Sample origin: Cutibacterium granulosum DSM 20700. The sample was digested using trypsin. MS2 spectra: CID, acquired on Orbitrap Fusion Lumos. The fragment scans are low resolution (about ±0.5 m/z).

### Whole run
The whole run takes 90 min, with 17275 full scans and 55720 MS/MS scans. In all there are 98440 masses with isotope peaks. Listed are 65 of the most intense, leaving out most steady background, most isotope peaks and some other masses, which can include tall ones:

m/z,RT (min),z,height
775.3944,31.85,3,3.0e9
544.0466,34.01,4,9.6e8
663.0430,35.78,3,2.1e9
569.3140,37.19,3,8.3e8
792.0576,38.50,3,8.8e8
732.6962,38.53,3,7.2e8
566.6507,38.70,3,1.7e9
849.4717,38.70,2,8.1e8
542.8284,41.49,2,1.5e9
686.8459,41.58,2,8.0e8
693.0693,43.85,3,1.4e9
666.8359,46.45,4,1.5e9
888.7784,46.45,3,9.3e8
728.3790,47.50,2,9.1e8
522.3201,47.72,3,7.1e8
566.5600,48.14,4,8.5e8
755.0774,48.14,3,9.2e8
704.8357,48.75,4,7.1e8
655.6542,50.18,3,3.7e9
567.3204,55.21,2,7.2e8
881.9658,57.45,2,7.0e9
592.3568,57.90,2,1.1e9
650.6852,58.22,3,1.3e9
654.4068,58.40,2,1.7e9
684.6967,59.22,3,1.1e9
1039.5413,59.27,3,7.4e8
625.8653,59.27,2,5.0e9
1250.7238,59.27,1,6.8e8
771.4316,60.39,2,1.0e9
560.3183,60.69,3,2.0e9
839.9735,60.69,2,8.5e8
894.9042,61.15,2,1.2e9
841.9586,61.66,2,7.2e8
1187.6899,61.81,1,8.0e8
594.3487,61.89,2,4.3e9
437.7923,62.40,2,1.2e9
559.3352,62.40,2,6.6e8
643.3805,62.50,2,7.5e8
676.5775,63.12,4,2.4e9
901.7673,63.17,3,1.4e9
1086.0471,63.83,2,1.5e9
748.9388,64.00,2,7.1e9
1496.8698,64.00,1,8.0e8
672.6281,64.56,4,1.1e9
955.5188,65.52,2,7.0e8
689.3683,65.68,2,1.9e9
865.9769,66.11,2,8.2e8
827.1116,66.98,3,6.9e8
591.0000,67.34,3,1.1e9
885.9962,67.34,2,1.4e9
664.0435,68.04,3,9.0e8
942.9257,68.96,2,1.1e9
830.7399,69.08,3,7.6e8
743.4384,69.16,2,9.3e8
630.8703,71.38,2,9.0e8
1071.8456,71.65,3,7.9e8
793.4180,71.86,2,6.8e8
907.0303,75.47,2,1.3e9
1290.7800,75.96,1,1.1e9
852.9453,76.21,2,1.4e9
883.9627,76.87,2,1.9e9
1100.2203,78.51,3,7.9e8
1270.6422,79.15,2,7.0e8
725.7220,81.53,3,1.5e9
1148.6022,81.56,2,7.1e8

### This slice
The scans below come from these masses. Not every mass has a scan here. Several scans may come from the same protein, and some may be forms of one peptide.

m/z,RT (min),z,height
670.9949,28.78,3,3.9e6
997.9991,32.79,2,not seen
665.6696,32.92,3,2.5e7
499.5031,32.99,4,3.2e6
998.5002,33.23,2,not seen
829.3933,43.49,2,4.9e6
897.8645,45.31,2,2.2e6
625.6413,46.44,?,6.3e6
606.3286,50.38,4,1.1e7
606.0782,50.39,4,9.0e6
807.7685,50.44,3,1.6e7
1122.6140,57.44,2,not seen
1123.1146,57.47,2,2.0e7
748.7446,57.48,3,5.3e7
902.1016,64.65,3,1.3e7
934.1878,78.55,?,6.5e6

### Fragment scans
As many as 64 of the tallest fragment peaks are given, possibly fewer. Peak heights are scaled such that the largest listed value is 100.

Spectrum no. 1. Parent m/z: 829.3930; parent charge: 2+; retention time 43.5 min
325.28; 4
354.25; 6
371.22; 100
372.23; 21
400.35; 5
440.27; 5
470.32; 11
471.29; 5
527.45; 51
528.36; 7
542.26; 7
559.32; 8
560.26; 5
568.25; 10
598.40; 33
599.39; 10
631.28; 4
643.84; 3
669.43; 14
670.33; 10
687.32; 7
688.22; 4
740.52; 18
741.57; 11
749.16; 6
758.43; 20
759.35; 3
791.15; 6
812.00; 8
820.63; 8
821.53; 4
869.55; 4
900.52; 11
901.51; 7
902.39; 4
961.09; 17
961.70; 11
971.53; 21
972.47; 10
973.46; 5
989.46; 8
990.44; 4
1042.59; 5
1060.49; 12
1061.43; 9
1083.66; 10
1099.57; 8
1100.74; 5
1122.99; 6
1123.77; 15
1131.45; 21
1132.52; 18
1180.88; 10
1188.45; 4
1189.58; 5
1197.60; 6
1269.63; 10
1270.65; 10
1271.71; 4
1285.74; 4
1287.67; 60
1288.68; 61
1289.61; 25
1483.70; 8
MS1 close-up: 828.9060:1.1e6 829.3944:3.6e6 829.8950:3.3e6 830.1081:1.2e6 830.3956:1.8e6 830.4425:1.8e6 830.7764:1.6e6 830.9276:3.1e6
Candidates:
#1 GGEEWQAC[+57.0215]AAAGVPVR, very high, 99%
Assignments: y3-NH3 354.25, y3 371.22, y3+i 372.23, y4 470.32, y4+i 471.29, y5 527.45, y5+i 528.36, b5-NH3 542.26, b5 559.32, y6 598.40, y6+i 599.39, y7 669.43, b6 687.32, y8 740.52, y8+i 741.57, b7 758.43, b7+i 759.35, precursor-H2O²⁺ 820.63, y9 900.52, y9+i 901.51, y10 971.53, y10+i 972.47, b9 989.46, b9+i 990.44, b10-H2O 1042.59, b10 1060.49, b10+i 1061.43, y11 1099.57, y11+i 1100.74, b11 1131.45, b11+i 1132.52, b12 1188.45, b13-H2O 1269.63, y12 1285.74, b13 1287.67, b13+i 1288.68, b15 1483.70

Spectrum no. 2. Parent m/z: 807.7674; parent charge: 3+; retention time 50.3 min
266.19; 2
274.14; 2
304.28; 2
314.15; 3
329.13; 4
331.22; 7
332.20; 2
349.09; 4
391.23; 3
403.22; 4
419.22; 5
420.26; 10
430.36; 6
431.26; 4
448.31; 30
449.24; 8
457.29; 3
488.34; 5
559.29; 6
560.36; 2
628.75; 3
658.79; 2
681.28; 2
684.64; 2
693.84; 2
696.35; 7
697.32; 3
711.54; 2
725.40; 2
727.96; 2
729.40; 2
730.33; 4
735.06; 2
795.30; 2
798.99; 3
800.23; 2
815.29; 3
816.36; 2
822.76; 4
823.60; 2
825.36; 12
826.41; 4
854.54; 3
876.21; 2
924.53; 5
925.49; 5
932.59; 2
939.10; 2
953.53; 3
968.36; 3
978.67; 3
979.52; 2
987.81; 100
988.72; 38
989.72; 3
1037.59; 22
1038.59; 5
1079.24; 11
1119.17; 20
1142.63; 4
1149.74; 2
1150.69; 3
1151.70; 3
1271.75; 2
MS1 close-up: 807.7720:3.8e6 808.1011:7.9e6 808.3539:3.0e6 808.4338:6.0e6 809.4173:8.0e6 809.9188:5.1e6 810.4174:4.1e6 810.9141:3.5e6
Candidates:
#1 GKYVPQEEINLLLVEHAQQGR, very high, 99%
Assignments: b3-H2O 331.22, a4 420.26, b4-H2O 430.36, b4 448.31, b4+i 449.24, y4 488.34, y5 559.29, y5+i 560.36, y6 696.35, y6+i 697.32, b14²⁺ 798.99, y7 825.36, y7+i 826.41, y8 924.53, y17²⁺ 987.81, y9 1037.59, y9+i 1038.59, y10 1150.69, y10+i 1151.70, b11 1271.75

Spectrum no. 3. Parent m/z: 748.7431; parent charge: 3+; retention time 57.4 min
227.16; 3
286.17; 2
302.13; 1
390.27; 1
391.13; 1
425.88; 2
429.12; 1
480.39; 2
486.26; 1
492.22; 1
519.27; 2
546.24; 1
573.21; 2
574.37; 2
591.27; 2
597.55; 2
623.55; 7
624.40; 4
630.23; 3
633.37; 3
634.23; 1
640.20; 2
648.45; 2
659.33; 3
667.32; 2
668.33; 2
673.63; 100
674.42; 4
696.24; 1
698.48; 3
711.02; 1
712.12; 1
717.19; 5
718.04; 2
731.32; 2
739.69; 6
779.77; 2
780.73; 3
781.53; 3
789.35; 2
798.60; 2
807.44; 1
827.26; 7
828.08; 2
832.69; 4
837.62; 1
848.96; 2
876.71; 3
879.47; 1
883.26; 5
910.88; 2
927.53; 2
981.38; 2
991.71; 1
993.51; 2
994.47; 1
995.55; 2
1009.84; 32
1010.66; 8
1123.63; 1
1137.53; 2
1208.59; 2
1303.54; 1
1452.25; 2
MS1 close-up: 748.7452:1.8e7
Candidates:
#1 IIPGVTSC[+57.0215]VAGPELAGVPLTHR, high, 90%
Assignments: b2 227.16, y8²⁺ 425.88, y5 623.55, y13²⁺ 659.33, b7 668.33, y20³⁺ 673.63, y15²⁺ 789.35, y17²⁺ 883.26, y20²⁺ 1009.84

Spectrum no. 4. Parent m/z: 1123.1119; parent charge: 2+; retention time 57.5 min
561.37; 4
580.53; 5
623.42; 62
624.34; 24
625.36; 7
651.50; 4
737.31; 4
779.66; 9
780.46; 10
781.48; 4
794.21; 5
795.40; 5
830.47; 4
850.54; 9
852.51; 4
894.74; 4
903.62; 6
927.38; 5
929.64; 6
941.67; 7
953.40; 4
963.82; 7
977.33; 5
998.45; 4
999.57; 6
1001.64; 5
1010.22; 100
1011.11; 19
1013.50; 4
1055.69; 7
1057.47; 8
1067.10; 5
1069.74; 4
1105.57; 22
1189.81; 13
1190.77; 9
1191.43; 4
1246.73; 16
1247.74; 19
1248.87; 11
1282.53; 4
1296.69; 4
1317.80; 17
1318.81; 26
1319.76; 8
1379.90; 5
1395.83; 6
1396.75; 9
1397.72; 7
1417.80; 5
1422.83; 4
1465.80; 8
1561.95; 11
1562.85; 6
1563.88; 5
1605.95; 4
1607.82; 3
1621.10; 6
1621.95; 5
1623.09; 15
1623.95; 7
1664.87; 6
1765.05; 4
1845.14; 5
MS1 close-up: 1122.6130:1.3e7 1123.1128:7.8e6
Candidates:
#1 IIPGVTSC[+57.0215]VAGPELAGVPLTHR with an M+1 precursor, high, 90%
Assignments: y5 623.42, y5+i 624.34, y7 779.66, y8 850.54, b10 998.45, b11 1055.69, y11 1189.81, y11+i 1190.77, y12 1246.73, y13 1317.80, b15 1465.80, b17 1621.95, y17 1765.05

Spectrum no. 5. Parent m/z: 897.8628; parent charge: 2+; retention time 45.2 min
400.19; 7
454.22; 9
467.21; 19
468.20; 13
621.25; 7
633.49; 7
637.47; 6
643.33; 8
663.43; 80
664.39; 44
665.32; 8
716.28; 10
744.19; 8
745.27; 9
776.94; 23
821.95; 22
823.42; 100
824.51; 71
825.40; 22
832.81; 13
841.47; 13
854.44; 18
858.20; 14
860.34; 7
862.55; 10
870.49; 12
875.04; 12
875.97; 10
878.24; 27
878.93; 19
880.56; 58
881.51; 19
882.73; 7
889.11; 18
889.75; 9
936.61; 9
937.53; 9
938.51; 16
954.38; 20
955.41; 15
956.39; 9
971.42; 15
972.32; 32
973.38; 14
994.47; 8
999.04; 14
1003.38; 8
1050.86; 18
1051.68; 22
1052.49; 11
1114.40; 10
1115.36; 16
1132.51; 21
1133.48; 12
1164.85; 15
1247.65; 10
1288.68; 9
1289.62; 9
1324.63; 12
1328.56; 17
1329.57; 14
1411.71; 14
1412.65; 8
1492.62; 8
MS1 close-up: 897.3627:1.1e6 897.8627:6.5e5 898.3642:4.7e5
Candidates: no reliable match

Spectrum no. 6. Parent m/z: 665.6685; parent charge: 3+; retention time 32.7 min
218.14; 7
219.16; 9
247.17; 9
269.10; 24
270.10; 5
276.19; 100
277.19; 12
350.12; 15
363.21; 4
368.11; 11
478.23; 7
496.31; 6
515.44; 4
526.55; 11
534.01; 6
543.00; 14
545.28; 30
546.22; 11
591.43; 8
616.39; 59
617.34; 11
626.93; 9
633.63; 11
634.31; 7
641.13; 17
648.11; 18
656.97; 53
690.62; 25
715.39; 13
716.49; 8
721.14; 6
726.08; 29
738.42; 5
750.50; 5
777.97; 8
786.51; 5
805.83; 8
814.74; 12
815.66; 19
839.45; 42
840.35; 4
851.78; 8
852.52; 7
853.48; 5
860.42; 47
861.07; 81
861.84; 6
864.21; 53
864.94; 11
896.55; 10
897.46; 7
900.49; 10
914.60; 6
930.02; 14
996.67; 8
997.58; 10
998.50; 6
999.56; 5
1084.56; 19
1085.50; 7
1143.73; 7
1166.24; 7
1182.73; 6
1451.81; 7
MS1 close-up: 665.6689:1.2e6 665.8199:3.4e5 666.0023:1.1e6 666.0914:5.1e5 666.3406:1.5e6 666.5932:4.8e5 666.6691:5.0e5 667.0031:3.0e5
Candidates:
#1 HMVQGFTVVSGHVAPGDTR, very high, 99%
Assignments: b2 269.10, y2 276.19, b3-H2O 350.12, b3 368.11, b4-H2O 478.23, b4 496.31, y5 545.28, y5+i 546.22, y6 616.39, y6+i 617.34, b12²⁺ 641.13, y13²⁺ 648.11, b13²⁺ 690.62, y7 715.39, y7+i 716.49, b14²⁺ 726.08, y15²⁺ 750.50, y16²⁺ 814.74, y8 852.52, y8+i 853.48, b17²⁺ 860.42, y17²⁺ 864.21, b8 900.49, b9 999.56, b11 1143.73

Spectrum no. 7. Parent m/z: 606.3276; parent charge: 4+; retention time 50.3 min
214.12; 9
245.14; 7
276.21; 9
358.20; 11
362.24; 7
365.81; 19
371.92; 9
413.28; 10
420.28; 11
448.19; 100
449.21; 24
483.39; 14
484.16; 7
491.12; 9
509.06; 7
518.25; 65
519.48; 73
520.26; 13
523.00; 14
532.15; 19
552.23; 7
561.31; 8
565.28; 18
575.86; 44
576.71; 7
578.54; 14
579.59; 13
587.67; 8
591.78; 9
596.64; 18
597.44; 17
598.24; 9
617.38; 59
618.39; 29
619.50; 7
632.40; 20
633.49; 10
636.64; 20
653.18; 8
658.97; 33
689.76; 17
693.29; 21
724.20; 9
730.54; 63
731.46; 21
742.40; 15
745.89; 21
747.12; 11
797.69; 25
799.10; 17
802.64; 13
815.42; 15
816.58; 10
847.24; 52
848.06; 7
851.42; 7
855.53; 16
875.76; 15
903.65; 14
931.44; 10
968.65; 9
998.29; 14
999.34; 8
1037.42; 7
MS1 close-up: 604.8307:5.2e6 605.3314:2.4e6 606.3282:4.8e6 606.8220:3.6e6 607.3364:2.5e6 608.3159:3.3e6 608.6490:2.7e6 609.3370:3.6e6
Candidates:
#1 GKYVPQEEINLLLVEHAQQGR with an M+1 precursor, moderate, 80%
#2 GKYVPQEEIN[+0.9840]LLLVEHAQQGR, very low, 10%
The extra dalton could be deamidation or an isotope peak.
Assignments (top candidate): y2-H2O 214.12, y7²⁺ 413.28, a4 420.28, b4 448.19, b4+i 449.21, y9²⁺ 519.48, b9²⁺ 523.00, y10²⁺ 575.86, y11²⁺ 632.40, b11²⁺ 636.64, y17³⁺ 658.97, y12²⁺ 689.76, b12²⁺ 693.29, y13²⁺ 745.89, b14²⁺ 799.10, b8 931.44

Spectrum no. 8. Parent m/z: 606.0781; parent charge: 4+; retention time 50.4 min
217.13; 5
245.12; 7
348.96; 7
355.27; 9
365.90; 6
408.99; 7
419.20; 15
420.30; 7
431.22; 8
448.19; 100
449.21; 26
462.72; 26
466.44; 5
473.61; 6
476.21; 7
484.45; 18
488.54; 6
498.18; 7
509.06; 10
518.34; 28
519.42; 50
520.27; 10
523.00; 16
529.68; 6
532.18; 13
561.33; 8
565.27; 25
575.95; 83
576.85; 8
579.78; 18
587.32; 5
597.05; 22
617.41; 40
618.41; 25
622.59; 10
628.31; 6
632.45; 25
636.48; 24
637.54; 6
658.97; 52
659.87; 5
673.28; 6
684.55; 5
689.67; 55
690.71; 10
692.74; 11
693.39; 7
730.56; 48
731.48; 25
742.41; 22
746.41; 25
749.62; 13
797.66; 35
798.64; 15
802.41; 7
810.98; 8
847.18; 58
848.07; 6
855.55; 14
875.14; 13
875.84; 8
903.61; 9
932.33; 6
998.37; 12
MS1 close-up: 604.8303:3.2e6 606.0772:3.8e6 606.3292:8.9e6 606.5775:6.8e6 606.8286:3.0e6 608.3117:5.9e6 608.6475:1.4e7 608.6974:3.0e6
Candidates:
#1 GKYVPQEEINLLLVEHAQQGR, very high, 99%
Assignments: b4-NH3 431.22, b4 448.19, b4+i 449.21, y8²⁺ 462.72, b8²⁺ 466.44, y9²⁺ 519.42, b9²⁺ 523.00, y10²⁺ 575.95, b10²⁺ 579.78, y11²⁺ 632.45, b11²⁺ 636.48, y17³⁺ 658.97, b6 673.28, y12²⁺ 689.67, b12²⁺ 692.74, y13²⁺ or y19³⁺ 746.41, b13²⁺ 749.62, b7 802.41, y15²⁺ 875.14, b16²⁺ 932.33

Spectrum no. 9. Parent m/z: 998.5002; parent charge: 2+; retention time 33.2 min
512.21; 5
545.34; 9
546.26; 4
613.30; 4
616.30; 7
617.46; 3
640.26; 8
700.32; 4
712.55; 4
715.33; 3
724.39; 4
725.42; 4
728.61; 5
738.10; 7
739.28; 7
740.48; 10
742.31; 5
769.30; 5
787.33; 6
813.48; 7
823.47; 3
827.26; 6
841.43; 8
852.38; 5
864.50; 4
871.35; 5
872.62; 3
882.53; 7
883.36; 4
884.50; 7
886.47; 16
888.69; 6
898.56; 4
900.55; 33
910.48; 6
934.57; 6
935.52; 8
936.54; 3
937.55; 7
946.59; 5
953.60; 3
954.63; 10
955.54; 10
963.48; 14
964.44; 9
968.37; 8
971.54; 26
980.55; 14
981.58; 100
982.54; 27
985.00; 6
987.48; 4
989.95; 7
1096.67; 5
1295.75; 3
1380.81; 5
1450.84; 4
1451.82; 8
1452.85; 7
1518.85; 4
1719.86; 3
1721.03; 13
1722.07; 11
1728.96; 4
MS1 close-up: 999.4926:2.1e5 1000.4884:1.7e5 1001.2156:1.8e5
Candidates:
#1 HMVQGFTVVSGHVAPGDTR with an M+1 precursor, high, 85%
Assignments: y5 545.34, y5+i 546.26, y6 616.30, y6+i 617.46, b6 700.32, y7 715.33, y8 852.38, a8 872.62, b8-H2O 882.53, b8 900.55, a9 971.54, b9-H2O 981.58, y13 1295.75, b14 1450.84, b17 1719.86

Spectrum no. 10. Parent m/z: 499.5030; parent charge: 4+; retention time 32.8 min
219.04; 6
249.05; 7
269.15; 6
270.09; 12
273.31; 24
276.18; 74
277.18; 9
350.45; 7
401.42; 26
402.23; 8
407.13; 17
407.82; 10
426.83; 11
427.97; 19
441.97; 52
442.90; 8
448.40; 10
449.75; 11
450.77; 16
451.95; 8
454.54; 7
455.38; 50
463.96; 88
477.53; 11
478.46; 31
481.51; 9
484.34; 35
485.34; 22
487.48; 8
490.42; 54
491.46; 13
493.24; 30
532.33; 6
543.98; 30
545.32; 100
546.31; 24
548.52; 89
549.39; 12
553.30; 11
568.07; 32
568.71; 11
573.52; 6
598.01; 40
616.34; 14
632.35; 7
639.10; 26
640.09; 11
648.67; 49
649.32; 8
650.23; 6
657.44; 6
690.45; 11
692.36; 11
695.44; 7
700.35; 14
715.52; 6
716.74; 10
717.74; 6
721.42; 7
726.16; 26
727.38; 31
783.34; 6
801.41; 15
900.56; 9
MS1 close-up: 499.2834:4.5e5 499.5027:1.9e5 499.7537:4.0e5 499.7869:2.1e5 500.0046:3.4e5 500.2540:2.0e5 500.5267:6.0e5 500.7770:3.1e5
Same neutral mass as scan 6, in a different charge state and at about the same time. The peaks in common include that scan's b2, b8, b13²⁺, b14²⁺, y2, y5, y6 and y7.
Candidates:
#1 HMVQGFTVVSGHVAPGDTR, very high, 99%
Assignments: b2 269.15, y5²⁺ 273.31, y2 276.18, b7²⁺ 401.42, y8²⁺ or y13-H2O³⁺ 426.83, y4 448.40, b8²⁺ 450.77, y9²⁺ 455.38, b14³⁺ 484.34, b10²⁺ 543.98, y5 545.32, y5+i 546.31, y11²⁺ 548.52, b5 553.30, y12²⁺ 598.01, y6 616.34, y13²⁺ 648.67, b13²⁺ 690.45, b6 700.35, y7 715.52, b14²⁺ 726.16, b7-H2O 783.34, b7 801.41, b8 900.56

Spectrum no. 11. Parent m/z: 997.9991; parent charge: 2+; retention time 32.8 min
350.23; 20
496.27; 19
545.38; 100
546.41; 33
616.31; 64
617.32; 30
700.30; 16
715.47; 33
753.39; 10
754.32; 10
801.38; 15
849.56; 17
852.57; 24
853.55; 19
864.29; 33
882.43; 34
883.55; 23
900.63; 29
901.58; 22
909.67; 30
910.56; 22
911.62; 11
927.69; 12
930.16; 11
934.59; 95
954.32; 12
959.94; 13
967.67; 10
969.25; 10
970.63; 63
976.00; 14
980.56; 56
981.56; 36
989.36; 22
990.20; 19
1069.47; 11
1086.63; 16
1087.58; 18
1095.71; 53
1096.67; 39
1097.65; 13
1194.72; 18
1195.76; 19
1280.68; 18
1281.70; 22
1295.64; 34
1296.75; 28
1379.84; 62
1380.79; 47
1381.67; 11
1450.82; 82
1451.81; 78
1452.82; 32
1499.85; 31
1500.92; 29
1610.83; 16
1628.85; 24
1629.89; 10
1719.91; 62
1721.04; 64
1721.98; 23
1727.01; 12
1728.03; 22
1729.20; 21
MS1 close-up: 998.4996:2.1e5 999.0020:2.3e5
Same neutral mass as scan 6, at another charge and at about the same time. The peaks in common include scan 6's b4, b8, y5, y6, y7, y8 and y17²⁺.
Candidates:
#1 HMVQGFTVVSGHVAPGDTR, very high, 99%
Assignments: b3-H2O 350.23, b4 496.27, y5 545.38, y5+i 546.41, y6 616.31, y6+i 617.32, b6 700.30, y7 715.47, b7 801.38, y8 852.57, y17²⁺ 864.29, b8-H2O 882.43, b8 900.63, y9 909.67, precursor-H2O²⁺ 989.36, b10-NH3 1069.47, b10 1086.63, y11 1095.71, y11+i 1096.67, y12 1194.72, b12 1280.68, y13 1295.64, y13+i 1296.75, b13 1379.84, b13+i 1380.79, b14 1450.82, b14+i 1451.81, y15 1499.85, y15+i 1500.92, y16-NH3 1610.83, b17 1719.91, b17+i 1721.04, y17 1727.01

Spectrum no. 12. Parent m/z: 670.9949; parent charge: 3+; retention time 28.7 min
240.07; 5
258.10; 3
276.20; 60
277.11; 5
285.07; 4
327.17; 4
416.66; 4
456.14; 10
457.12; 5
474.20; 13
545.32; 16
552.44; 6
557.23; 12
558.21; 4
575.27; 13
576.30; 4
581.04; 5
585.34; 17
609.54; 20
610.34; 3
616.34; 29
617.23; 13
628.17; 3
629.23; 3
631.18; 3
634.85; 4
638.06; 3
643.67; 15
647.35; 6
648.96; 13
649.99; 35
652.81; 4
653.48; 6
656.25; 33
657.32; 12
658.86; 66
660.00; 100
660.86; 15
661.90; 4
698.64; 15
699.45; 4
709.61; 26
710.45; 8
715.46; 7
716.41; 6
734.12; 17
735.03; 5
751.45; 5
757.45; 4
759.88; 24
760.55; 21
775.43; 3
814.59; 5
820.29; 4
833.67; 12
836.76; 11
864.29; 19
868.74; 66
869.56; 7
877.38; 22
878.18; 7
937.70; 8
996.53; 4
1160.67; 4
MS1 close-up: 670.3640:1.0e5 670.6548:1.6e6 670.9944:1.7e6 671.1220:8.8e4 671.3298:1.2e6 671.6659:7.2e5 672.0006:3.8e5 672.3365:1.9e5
Against scan 6, this peptide measures about 15.98 Da heavier. Recurring here: that scan's y2, y5, y6, y7, y16²⁺ and y17²⁺. Moved by the same mass, divided by the ion's charge: that scan's b13²⁺ to 698.64, b14²⁺ to 734.12, b17²⁺ to 868.74.
Candidates:
#1 HM[+15.9949]VQGFTVVSGHVAPGDTR, high, 90%
Assignments: y2-H2O 258.10, y2 276.20, y5 545.32, y6 616.34, y6+i 617.23, b13²⁺ 698.64, y7 715.46, b14²⁺ 734.12, y16²⁺ 814.59, y17²⁺ 864.29, b17²⁺ 868.74, y18²⁺ 937.70, y10 996.53

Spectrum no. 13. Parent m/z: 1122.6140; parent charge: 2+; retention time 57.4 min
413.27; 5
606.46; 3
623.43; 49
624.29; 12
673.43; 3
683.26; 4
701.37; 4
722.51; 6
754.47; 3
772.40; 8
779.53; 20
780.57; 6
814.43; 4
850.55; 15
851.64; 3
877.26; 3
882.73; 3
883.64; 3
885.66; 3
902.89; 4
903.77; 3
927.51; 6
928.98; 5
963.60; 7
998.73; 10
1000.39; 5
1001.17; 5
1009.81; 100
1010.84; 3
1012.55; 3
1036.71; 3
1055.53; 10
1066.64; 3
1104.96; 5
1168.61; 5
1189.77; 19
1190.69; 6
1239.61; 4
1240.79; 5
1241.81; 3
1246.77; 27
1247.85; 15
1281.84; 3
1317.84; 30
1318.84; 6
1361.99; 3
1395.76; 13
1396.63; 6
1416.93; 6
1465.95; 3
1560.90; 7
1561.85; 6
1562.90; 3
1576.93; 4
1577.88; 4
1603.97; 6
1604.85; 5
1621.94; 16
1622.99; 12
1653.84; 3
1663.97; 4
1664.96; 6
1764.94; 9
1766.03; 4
Candidates:
#1 IIPGVTSC[+57.0215]VAGPELAGVPLTHR, very high, 99%
Assignments: y3 413.27, y5-NH3 606.46, y5 623.43, y5+i 624.29, y6 722.51, y7 779.53, y7+i 780.57, y8 850.55, y8+i 851.64, b9 927.51, y9 963.60, b10 998.73, y20²⁺ 1009.81, b11 1055.53, y11 1189.77, y11+i 1190.69, y12 1246.77, y12+i 1247.85, b13 1281.84, y13 1317.84, y13+i 1318.84, y14 1416.93, b15 1465.95, y15 1576.93, y15+i 1577.88, b17-H2O 1603.97, b17-H2O+i 1604.85, b17 1621.94, b17+i 1622.99, y16 1663.97, y17 1764.94, y17+i 1766.03

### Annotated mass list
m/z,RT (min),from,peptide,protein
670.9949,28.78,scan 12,HM[+15.9949]VQGFTVVSGHVAPGDTR,uroporphyrinogen-III C-methyltransferase (A0A9X5R2U6)
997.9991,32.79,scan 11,HMVQGFTVVSGHVAPGDTR,uroporphyrinogen-III C-methyltransferase (A0A9X5R2U6)
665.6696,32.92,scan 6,HMVQGFTVVSGHVAPGDTR,uroporphyrinogen-III C-methyltransferase (A0A9X5R2U6)
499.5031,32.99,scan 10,HMVQGFTVVSGHVAPGDTR,uroporphyrinogen-III C-methyltransferase (A0A9X5R2U6)
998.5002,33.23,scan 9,HMVQGFTVVSGHVAPGDTR with an M+1 precursor,uroporphyrinogen-III C-methyltransferase (A0A9X5R2U6)
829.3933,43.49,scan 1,GGEEWQAC[+57.0215]AAAGVPVR,uroporphyrinogen-III C-methyltransferase (A0A9X5R2U6)
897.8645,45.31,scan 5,unassigned,-
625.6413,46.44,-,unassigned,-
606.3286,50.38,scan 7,GKYVPQEEINLLLVEHAQQGR with an M+1 precursor (uncertain),uroporphyrinogen-III C-methyltransferase (A0A9X5R2U6)
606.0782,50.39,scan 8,GKYVPQEEINLLLVEHAQQGR,uroporphyrinogen-III C-methyltransferase (A0A9X5R2U6)
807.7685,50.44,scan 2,GKYVPQEEINLLLVEHAQQGR,uroporphyrinogen-III C-methyltransferase (A0A9X5R2U6)
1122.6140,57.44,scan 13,IIPGVTSC[+57.0215]VAGPELAGVPLTHR,uroporphyrinogen-III C-methyltransferase (A0A9X5R2U6)
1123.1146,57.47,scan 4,IIPGVTSC[+57.0215]VAGPELAGVPLTHR with an M+1 precursor,uroporphyrinogen-III C-methyltransferase (A0A9X5R2U6)
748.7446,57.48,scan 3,IIPGVTSC[+57.0215]VAGPELAGVPLTHR,uroporphyrinogen-III C-methyltransferase (A0A9X5R2U6)
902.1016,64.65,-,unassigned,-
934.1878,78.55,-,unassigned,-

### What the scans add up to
- Scans 1, 2, 3, 4, 6, 7, 8, 9, 10, 11, 12 and 13: 4 peptides of uroporphyrinogen-III C-methyltransferase (L860_07590, A0A9X5R2U6). These scans cover residues 67-87 and 103-159 of its 258 residues.